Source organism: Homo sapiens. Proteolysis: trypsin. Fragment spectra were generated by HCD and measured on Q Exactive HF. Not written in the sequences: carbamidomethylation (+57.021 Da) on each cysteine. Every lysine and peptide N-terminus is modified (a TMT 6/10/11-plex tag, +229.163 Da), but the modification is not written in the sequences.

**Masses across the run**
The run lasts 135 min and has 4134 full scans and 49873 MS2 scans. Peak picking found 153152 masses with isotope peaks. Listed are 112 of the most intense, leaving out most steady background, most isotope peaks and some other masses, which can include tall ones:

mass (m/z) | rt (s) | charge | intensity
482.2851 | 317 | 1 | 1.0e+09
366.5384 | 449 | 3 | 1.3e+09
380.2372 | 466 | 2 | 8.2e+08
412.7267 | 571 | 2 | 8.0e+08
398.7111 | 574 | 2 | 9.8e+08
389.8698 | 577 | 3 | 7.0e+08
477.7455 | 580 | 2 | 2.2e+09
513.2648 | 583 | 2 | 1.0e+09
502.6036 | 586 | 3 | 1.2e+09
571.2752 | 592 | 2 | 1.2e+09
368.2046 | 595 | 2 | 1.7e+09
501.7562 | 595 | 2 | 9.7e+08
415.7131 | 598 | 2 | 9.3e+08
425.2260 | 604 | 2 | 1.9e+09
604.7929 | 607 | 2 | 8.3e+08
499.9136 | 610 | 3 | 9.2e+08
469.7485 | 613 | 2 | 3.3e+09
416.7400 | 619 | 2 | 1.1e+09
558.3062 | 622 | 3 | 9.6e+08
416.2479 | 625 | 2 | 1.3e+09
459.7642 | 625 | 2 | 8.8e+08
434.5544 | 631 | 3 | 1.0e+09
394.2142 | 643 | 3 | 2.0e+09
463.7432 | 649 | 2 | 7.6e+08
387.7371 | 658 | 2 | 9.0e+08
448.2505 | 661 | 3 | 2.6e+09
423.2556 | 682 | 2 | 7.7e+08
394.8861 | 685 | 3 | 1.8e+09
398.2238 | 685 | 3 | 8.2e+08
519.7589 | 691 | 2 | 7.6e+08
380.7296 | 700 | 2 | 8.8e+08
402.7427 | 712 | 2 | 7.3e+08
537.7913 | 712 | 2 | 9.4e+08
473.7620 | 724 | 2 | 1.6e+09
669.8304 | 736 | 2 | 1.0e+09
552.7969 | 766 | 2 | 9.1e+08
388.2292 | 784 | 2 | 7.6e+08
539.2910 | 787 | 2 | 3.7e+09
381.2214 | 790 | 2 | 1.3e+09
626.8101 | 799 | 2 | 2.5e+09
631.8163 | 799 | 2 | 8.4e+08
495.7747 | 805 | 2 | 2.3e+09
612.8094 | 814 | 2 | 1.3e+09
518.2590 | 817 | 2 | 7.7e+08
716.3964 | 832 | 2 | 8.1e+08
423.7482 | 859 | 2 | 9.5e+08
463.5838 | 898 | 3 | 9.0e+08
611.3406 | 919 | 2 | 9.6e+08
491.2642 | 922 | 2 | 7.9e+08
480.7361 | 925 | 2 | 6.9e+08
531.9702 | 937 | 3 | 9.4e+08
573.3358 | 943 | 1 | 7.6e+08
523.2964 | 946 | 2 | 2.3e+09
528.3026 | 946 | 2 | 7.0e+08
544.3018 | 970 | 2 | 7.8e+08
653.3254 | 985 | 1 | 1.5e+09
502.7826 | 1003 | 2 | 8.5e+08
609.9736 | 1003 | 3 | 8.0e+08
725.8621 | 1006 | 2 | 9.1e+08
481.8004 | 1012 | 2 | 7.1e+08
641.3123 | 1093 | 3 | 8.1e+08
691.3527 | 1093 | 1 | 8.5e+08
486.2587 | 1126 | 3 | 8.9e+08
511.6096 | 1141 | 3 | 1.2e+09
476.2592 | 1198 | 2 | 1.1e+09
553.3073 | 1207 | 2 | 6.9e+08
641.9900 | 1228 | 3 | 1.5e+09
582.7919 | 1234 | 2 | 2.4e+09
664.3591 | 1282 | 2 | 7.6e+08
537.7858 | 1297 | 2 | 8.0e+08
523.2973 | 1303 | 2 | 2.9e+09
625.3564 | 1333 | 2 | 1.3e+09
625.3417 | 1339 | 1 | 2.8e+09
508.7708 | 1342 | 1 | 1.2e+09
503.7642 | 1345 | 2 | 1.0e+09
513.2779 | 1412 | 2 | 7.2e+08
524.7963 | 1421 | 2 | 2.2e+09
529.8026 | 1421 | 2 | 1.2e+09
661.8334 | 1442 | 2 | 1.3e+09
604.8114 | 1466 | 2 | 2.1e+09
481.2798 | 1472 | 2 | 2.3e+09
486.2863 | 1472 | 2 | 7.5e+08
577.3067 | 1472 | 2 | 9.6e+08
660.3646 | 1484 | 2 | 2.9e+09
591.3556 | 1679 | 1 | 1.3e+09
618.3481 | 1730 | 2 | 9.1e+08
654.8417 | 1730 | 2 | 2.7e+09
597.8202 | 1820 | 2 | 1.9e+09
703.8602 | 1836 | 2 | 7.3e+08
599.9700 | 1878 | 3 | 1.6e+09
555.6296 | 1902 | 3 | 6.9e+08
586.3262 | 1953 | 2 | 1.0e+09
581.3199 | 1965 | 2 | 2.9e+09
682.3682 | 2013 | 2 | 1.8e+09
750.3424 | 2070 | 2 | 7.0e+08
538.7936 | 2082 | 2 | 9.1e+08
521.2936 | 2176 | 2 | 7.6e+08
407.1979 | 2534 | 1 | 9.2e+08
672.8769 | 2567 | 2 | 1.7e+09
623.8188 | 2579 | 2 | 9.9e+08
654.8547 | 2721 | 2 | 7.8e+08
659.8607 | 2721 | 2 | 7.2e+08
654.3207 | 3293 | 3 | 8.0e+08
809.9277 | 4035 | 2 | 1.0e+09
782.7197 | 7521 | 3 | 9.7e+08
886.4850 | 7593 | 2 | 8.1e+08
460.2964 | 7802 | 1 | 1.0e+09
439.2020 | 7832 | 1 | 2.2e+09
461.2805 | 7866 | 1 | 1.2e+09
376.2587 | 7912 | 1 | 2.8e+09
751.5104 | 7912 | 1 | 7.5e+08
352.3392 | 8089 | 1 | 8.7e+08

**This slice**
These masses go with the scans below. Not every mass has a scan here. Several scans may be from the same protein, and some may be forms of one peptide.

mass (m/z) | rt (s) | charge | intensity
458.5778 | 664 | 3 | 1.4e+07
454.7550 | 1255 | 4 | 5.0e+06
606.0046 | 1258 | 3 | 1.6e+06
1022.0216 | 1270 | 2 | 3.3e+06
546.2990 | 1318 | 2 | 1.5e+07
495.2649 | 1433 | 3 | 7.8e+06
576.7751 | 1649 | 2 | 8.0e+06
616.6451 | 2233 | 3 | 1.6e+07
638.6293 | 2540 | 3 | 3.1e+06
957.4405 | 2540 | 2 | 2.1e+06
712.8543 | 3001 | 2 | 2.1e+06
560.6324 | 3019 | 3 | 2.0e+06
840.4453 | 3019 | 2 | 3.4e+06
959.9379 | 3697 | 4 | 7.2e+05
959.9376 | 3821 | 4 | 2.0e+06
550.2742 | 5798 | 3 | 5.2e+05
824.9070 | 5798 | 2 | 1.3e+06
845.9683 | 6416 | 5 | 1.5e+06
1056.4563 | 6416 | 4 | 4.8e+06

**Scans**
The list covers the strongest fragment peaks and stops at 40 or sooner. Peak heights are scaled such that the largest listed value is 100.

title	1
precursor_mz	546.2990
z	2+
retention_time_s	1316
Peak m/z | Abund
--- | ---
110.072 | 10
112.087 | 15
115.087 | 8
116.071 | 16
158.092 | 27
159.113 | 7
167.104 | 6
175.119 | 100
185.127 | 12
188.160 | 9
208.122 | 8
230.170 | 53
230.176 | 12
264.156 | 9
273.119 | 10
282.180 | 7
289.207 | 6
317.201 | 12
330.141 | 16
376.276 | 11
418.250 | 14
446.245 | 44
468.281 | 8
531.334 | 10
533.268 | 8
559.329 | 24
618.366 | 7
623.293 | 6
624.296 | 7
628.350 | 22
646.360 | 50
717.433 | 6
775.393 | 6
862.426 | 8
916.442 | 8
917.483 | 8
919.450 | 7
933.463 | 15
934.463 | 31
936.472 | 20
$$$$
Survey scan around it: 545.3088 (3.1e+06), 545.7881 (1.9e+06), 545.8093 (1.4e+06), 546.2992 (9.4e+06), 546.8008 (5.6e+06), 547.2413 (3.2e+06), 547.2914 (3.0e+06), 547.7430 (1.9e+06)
Explained peaks: y1 = 175.119, y5 = 533.268, y7 = 775.393, b1 = 317.201, b2 = 446.245, b3 = 559.329, b4 = 646.360, b7 = 917.483, y1-NH3 = 158.092, y2-NH3 = 273.119, y3-NH3 = 330.141, b4-H2O = 628.350, a1 = 289.207, a2 = 418.250, a3 = 531.334, a4 = 618.366, imm R-NH3 = 112.087, tag ion = 230.170
Candidates, best first: {"SEISVGDR": "near certain"}

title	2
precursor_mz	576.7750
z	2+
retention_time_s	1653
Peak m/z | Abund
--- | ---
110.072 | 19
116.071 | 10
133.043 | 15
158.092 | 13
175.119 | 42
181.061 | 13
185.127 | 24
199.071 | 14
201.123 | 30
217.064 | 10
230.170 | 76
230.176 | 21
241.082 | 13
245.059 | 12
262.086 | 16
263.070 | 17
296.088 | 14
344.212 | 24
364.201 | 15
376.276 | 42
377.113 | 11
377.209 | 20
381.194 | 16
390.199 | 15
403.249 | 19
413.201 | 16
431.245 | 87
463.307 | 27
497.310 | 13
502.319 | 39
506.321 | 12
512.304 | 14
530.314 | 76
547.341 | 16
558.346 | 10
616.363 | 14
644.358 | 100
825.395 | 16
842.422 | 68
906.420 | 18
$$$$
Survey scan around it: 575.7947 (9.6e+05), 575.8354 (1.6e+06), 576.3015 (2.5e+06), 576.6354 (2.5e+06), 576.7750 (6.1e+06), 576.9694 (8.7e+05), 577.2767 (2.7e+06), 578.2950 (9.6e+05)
Explained peaks: b1 = 344.212, b2 = 431.245, b3 = 530.314, b4 = 644.358, b6 = 906.420, b3-H2O = 512.304, b6-CH4SO = 842.422, a2 = 403.249, a3 = 502.319, a4 = 616.363, internal NM(ox)D = 377.113, tag ion = 230.170
Candidates, best first: {"NSVNM(ox)DLD": "very likely"}

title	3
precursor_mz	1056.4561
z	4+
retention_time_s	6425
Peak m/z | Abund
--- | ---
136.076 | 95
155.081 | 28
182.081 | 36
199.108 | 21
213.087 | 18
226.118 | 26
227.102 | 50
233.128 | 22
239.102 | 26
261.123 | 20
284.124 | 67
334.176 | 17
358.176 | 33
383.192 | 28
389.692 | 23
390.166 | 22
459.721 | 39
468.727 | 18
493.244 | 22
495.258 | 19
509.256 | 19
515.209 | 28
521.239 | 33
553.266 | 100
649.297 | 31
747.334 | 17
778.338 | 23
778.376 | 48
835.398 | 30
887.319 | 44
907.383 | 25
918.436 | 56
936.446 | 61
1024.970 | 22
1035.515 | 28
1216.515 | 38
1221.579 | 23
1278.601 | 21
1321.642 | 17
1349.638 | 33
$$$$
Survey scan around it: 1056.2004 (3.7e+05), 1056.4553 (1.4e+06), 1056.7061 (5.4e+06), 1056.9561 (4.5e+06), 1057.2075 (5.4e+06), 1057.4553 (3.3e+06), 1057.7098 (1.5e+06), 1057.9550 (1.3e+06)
Explained peaks: y1 = 182.081, y2 = 239.102, y10 = 1216.515, b2 = 553.266, b4 = 778.376, b5 = 835.398, b6 = 936.446, b7 = 1035.515, b9 = 1221.579, b10 = 1278.601, b11 = 1349.638, b6-H2O = 918.436, a11 = 1321.642, internal PG = 155.081, internal PE-CO = 199.108, internal PD = 213.087, internal PQ = 226.118, internal PE = 227.102, internal YP-CO = 233.128, internal YP = 261.123, internal PGE = 284.124, internal YPP = 358.176, internal PGEV = 383.192, internal PEY = 390.166, internal PSGTGD = 515.209, internal YPPY = 521.239, internal PPYYQ = 649.297, internal PEYPPY = 747.334, internal PPYYQE = 778.338, imm Y = 136.076
Candidates, best first: {"YCPQGTVADGAPSGTGDCPDPGEVPEYPPYYQEEAGY": "very likely"}

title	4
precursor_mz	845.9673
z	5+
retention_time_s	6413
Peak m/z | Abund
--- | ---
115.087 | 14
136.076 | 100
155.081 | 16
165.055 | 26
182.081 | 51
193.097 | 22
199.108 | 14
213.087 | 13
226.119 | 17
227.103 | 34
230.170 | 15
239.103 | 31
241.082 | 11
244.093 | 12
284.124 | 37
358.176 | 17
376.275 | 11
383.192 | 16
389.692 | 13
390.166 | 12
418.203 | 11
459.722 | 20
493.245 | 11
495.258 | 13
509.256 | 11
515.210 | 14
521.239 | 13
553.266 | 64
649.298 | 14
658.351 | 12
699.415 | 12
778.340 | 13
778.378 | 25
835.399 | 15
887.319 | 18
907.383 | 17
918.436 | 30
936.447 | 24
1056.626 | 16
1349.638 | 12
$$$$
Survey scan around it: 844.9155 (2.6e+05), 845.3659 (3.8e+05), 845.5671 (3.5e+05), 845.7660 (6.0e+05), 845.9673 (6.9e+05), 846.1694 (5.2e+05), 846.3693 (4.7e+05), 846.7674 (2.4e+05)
Explained peaks: y1 = 182.081, y2 = 239.103, b2 = 553.266, b4 = 778.378, b5 = 835.399, b6 = 936.447, b11 = 1349.638, b6-H2O = 918.436, internal PG = 155.081, internal PE-CO = 199.108, internal PD = 213.087, internal PQ = 226.119, internal PE = 227.103, internal ADG = 244.093, internal PGE = 284.124, internal YPP = 358.176, internal PGEV = 383.192, internal PEY = 390.166, internal PSGTGD = 515.210, internal YPPY = 521.239, internal PPYYQ = 649.298, internal PPYYQE = 778.340, imm Y = 136.076, tag ion = 230.170
Candidates, best first: {"YCPQGTVADGAPSGTGDCPDPGEVPEYPPYYQEEAGY with an M+3 precursor": "toss-up"}

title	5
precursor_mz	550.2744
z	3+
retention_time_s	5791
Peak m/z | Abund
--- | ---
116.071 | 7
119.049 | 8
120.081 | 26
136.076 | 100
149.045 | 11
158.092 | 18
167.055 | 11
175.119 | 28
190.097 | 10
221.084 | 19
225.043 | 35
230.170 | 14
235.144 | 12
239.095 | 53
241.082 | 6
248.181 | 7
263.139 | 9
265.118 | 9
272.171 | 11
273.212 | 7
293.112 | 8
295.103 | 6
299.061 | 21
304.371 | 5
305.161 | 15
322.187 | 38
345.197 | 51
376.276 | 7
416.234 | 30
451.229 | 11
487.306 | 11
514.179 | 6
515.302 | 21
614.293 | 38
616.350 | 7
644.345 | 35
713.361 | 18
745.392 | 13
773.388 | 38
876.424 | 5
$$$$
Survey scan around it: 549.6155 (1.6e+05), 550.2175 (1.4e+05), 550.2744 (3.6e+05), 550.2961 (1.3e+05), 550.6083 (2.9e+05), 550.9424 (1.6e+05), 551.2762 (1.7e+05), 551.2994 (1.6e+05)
Explained peaks: y1 = 175.119, y2 = 322.187, y3 = 451.229, y4 = 614.293, y5 = 713.361, y6 = 876.424, b1 = 345.197, b2 = 416.234, b3 = 515.302, b4 = 644.345, b5 = 773.388, y1-NH3 = 158.092, y2-NH3 = 305.161, a3 = 487.306, a4 = 616.350, a5 = 745.392, internal YV-CO = 235.144, internal YV = 263.139, internal EY-CO = 265.118, internal EY = 293.112, imm F = 120.081, imm Y = 136.076, tag ion = 230.170
Candidates, best first: {"N(deam)AVEEYVYEFR": "near certain"}

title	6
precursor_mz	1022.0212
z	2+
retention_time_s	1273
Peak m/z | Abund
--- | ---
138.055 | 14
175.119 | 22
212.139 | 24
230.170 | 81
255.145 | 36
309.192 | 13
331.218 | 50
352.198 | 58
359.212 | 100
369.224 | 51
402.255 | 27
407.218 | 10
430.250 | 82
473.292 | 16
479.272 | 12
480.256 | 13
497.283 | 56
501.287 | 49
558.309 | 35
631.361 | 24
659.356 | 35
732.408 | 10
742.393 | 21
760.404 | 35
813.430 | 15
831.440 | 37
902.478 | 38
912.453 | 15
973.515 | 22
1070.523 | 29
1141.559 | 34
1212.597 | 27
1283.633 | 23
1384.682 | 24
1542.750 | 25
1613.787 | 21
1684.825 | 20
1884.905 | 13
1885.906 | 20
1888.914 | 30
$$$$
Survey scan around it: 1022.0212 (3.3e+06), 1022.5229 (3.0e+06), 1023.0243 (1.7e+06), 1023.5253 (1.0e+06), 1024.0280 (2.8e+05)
Explained peaks: y1 = 175.119, y3 = 369.224, y4 = 497.283, y9 = 912.453, y11 = 1070.523, y12 = 1141.559, y13 = 1212.597, y14 = 1283.633, y15 = 1384.682, y17 = 1542.750, y18 = 1613.787, y19 = 1684.825, b1 = 359.212, b2 = 430.250, b3 = 501.287, b4 = 558.309, b5 = 659.356, b6 = 760.404, b7 = 831.440, b8 = 902.478, b9 = 973.515, y2-NH3 = 255.145, y3-NH3 = 352.198, y4-H2O = 479.272, y4-NH3 = 480.256, b6-H2O = 742.393, b7-H2O = 813.430, a1 = 331.218, a2 = 402.255, a3 = 473.292, a5 = 631.361, a6 = 732.408, tag ion = 230.170
Candidates, best first: {"EAAGTTAAAGTGGATEQPPR": "near certain"}

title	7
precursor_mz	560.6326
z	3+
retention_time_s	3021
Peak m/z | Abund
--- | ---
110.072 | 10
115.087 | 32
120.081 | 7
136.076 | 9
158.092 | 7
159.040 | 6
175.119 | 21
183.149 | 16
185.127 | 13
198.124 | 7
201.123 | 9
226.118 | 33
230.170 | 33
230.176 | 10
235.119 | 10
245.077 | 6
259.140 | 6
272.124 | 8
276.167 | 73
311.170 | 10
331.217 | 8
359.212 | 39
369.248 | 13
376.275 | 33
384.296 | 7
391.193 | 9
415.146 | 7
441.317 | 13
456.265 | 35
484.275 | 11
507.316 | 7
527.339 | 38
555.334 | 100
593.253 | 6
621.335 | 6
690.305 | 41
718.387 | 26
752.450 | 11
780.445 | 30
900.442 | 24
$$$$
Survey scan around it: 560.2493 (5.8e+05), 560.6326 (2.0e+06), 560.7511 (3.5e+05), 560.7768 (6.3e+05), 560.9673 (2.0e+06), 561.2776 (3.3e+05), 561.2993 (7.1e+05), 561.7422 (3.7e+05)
Explained peaks: y1 = 175.119, y2 = 276.167, y3 = 391.193, y5 = 593.253, y6 = 690.305, y8 = 900.442, b1 = 359.212, b2 = 456.265, b3 = 555.334, b5 = 780.445, y1-NH3 = 158.092, y2-NH3 = 259.140, a1 = 331.217, a3 = 527.339, a5 = 752.450, internal PQ-CO = 198.124, internal PQ = 226.118, internal PSDD = 415.146, tag ion = 230.170
Candidates, best first: {"EPVPQPLPSDDTR": "near certain"}

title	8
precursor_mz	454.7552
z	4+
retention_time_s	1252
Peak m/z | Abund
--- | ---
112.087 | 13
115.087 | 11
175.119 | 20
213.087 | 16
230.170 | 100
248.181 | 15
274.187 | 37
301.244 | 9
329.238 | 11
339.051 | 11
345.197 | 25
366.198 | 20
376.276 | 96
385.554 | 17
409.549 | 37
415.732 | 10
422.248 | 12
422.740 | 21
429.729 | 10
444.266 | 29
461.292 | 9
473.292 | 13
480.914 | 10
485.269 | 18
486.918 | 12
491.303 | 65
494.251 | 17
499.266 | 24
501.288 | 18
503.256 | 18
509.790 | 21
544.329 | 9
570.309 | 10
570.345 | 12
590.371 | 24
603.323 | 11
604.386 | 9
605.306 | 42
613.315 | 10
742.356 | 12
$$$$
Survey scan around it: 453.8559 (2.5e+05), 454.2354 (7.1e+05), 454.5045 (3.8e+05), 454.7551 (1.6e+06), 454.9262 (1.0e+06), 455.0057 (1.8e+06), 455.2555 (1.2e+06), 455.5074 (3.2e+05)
Explained peaks: y1 = 376.276, y2 = 491.303, y3 = 590.371, b1 = 329.238, b2 = 444.266, b5 2+ = 429.729, b8 3+ = 409.549, b10 3+ = 480.914, y2-H2O = 473.292, b6-NH3 2+ = 499.266, b8-NH3 2+ = 605.306, a1 = 301.244, internal PD = 213.087, imm R-NH3 = 112.087, tag ion = 230.170
Candidates, best first: {"VDREERPDVDK": "near certain"}

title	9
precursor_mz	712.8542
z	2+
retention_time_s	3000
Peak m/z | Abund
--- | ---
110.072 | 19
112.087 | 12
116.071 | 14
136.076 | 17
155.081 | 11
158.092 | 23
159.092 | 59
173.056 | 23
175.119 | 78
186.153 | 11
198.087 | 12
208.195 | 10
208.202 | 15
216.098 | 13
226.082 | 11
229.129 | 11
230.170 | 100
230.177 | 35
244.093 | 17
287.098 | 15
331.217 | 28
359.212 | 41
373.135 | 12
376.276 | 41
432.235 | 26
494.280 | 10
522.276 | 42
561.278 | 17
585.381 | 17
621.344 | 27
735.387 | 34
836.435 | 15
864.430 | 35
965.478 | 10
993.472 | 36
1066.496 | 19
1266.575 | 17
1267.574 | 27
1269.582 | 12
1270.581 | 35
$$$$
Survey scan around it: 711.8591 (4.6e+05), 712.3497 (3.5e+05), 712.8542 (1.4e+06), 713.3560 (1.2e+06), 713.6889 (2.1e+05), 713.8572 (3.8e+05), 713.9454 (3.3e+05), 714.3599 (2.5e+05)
Explained peaks: y1 = 175.119, y3 = 432.235, y4 = 561.278, y8 = 1066.496, b1 = 359.212, b2 = 522.276, b3 = 621.344, b4 = 735.387, b5 = 864.430, b6 = 993.472, y1-NH3 = 158.092, y2-NH3 = 229.129, a1 = 331.217, a2 = 494.280, a5 = 836.435, a6 = 965.478, internal NE-CO = 216.098, internal NE-H2O = 226.082, internal NE = 244.093, internal NEE = 373.135, imm R-NH3 = 112.087, imm Y = 136.076, imm W = 159.092, tag ion = 230.170
Candidates, best first: {"EYVNEEWAR": "near certain"}

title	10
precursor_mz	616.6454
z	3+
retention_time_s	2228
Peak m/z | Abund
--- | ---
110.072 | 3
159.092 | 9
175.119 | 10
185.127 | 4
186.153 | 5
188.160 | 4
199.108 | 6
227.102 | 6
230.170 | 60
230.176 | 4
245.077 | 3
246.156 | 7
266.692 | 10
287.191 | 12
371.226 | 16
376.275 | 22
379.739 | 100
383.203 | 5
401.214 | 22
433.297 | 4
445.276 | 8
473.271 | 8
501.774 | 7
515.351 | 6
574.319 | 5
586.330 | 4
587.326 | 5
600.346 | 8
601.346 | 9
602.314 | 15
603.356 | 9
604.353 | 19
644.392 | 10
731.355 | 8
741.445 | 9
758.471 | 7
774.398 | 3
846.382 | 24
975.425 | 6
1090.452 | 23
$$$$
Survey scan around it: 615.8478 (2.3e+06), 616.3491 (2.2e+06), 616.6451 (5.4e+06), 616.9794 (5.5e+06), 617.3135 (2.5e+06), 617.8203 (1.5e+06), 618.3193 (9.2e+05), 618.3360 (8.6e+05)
Explained peaks: y1 = 376.275, y2 2+ = 266.692, y4 = 758.471, y4 2+ = 379.739, y6 2+ = 501.774, b1 = 287.191, b2 = 473.271, b3 = 602.314, b4 = 731.355, b5 = 846.382, b6 = 975.425, b7 = 1090.452, y2-NH3 = 515.351, y3-NH3 = 644.392, y4-NH3 = 741.445, y4-NH3 2+ = 371.226, a2 = 445.276, a3 = 574.319, internal PE-CO = 199.108, internal PE = 227.102, internal ED = 245.077, internal PER = 383.203, imm W = 159.092, tag ion = 230.170
Candidates, best first: {"GWEEDEDPERK": "near certain"}

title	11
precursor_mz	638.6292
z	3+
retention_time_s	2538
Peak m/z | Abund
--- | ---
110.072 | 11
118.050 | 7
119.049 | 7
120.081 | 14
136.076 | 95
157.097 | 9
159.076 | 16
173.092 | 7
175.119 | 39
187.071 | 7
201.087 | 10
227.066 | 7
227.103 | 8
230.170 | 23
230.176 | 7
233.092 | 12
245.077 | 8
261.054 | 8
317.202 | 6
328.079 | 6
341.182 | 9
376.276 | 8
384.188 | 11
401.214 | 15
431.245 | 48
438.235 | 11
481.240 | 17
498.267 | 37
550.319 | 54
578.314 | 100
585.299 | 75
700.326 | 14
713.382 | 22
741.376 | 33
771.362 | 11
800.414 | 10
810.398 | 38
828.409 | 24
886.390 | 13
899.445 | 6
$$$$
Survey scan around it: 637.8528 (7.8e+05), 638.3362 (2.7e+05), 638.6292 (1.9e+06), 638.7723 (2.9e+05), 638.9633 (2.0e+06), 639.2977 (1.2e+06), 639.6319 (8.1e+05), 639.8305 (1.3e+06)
Explained peaks: y1 = 175.119, y3 = 401.214, y4 = 498.267, y5 = 585.299, y6 = 700.326, y7 = 771.362, y8 = 886.390, b1 = 317.202, b3 = 431.245, b4 = 578.314, b5 = 741.376, b6 = 828.409, b7 = 899.445, y3-NH3 = 384.188, y4-NH3 = 481.240, b6-H2O = 810.398, a4 = 550.319, a5 = 713.382, a6 = 800.414, internal SA = 159.076, internal AE-CO = 173.092, internal DA = 187.071, internal AE = 201.087, internal ED-H2O = 227.066, internal PE = 227.103, internal ED = 245.077, imm F = 120.081, imm Y = 136.076, tag ion = 230.170
Candidates, best first: {"SGGFYSAEDADSPPER": "near certain"}

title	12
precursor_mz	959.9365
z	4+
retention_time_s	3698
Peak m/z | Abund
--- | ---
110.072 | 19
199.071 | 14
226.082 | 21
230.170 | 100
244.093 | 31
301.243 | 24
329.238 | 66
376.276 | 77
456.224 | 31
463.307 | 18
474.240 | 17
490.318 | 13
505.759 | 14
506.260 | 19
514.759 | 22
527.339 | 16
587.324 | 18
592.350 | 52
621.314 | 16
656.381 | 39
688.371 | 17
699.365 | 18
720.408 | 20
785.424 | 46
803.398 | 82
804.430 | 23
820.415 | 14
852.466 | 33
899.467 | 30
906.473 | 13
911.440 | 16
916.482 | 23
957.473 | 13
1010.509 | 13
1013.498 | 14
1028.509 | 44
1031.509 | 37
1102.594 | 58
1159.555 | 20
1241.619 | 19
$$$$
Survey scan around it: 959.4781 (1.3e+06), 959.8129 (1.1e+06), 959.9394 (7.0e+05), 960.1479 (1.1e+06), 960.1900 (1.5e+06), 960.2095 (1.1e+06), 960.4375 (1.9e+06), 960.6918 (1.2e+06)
Explained peaks: y1 = 376.276, y3 = 592.350, y5 = 804.430, y9 = 1241.619, y9 2+ = 621.314, y10 2+ = 699.365, y12 2+ = 820.415, b1 = 329.238, b3 = 527.339, b4 = 656.381, b5 = 785.424, b6 = 899.467, b7 = 1028.509, b8 = 1159.555, a1 = 301.243, internal EN-H2O = 226.082, internal EN = 244.093, tag ion = 230.170
Candidates, best first: {"VPTEENEMSSEADM(ox)ECLNQRPPENPDTDK": "likely", "VPTEENEM(ox)SSEADMECLNQRPPENPDTDK": "long shot"}

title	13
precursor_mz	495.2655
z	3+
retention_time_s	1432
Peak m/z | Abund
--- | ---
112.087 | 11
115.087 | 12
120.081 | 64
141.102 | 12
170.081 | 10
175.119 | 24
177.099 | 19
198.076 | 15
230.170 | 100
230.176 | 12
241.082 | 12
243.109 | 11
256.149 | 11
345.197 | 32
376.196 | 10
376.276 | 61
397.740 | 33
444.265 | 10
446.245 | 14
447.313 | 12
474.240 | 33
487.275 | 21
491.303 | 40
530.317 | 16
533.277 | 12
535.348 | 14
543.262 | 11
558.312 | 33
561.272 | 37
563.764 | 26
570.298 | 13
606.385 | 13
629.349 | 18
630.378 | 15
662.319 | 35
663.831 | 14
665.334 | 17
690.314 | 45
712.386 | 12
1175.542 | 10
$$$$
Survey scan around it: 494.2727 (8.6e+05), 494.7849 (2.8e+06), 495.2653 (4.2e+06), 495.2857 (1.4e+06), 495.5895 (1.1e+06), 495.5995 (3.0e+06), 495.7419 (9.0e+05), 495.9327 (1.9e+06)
Explained peaks: y1 = 376.276, y2 = 491.303, y4 2+ = 397.740, y7 2+ = 570.298, b1 = 345.197, b2 = 474.240, b3 = 561.272, b4 = 690.314, y3-NH3 = 630.378, b3-H2O = 543.262, a2 = 446.245, a3 = 533.277, a4 = 662.319, imm R-NH3 = 112.087, imm F = 120.081, tag ion = 230.170
Candidates, best first: {"DESEFRDK": "near certain"}

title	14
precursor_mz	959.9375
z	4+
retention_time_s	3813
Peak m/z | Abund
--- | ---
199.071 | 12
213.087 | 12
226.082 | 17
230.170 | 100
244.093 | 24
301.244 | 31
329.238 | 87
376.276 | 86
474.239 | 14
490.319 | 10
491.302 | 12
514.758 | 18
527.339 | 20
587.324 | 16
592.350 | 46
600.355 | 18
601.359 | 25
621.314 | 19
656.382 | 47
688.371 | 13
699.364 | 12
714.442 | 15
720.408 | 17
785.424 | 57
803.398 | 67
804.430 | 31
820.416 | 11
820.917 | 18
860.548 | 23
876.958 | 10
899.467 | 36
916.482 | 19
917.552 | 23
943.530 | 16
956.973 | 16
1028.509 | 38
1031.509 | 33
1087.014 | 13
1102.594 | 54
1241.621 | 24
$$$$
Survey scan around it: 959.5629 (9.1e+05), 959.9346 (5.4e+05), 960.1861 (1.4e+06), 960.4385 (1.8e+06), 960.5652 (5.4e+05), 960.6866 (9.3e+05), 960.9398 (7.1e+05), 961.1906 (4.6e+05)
Explained peaks: y1 = 376.276, y2 = 491.302, y3 = 592.350, y5 = 804.430, y9 = 1241.621, y9 2+ = 621.314, y10 2+ = 699.364, y12 2+ = 820.416, y13 2+ = 876.958, y14 2+ = 956.973, y16 2+ = 1087.014, b1 = 329.238, b3 = 527.339, b4 = 656.382, b5 = 785.424, b6 = 899.467, b7 = 1028.509, a1 = 301.244, internal PD = 213.087, internal EN-H2O = 226.082, internal EN = 244.093, tag ion = 230.170, y12 2+ isotope = 820.917
Candidates, best first: {"VPTEENEM(ox)SSEADMECLNQRPPENPDTDK": "very likely", "VPTEENEMSSEADM(ox)ECLNQRPPENPDTDK": "long shot"}

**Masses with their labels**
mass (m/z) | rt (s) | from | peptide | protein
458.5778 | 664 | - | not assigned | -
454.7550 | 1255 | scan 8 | VDREERPDVDK | SPATA20
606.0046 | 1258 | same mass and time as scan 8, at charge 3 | VDREERPDVDK | SPATA20
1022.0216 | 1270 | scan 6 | EAAGTTAAAGTGGATEQPPR | SART1
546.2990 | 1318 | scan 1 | SEISVGDR | SPATA20
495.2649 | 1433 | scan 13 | DESEFRDK | ITGAV
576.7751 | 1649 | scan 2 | NSVNM(ox)DLD | HSPH1
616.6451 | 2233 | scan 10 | GWEEDEDPERK | SART1
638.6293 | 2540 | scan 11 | SGGFYSAEDADSPPER | SPATA20
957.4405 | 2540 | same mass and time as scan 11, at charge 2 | SGGFYSAEDADSPPER | SPATA20
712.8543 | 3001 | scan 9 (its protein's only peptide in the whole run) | EYVNEEWAR | SH3D19 (rests on one peptide)
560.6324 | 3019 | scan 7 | EPVPQPLPSDDTR | SART1
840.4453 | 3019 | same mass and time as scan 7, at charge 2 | EPVPQPLPSDDTR | SART1
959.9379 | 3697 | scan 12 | VPTEENEMSSEADM(ox)ECLNQRPPENPDTDK (site uncertain) | HSPH1
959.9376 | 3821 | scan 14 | VPTEENEM(ox)SSEADMECLNQRPPENPDTDK (site uncertain) | HSPH1
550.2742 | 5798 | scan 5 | N(deam)AVEEYVYEFR | HSPH1
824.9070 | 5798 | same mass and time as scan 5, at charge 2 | N(deam)AVEEYVYEFR | HSPH1
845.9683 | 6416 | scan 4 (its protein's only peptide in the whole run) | YCPQGTVADGAPSGTGDCPDPGEVPEYPPYYQEEAGY with an M+3 precursor (uncertain) | CNN2, if the peptide is right (rests on one peptide)
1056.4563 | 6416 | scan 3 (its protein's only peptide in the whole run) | YCPQGTVADGAPSGTGDCPDPGEVPEYPPYYQEEAGY | CNN2 (rests on one peptide)

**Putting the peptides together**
- Scans 1, 8 and 11: 3 peptides of Spermatogenesis-associated protein 20 (SPATA20, Q8TB22). These scans cover residues 139-149, 227-234 and 376-391 of its 786 residues.
- Scans 2, 5, 12 and 14: 3 peptides of Heat shock protein 105 kDa (HSPH1, Q92598). These scans cover residues 501-529, 636-646 and 851-858 of its 858 residues.
- Scans 6, 7 and 10: 3 peptides of U4/U6.U5 tri-snRNP-associated protein 1 (SART1, O43290). These scans cover residues 12-31, 455-467 and 538-548 of its 800 residues.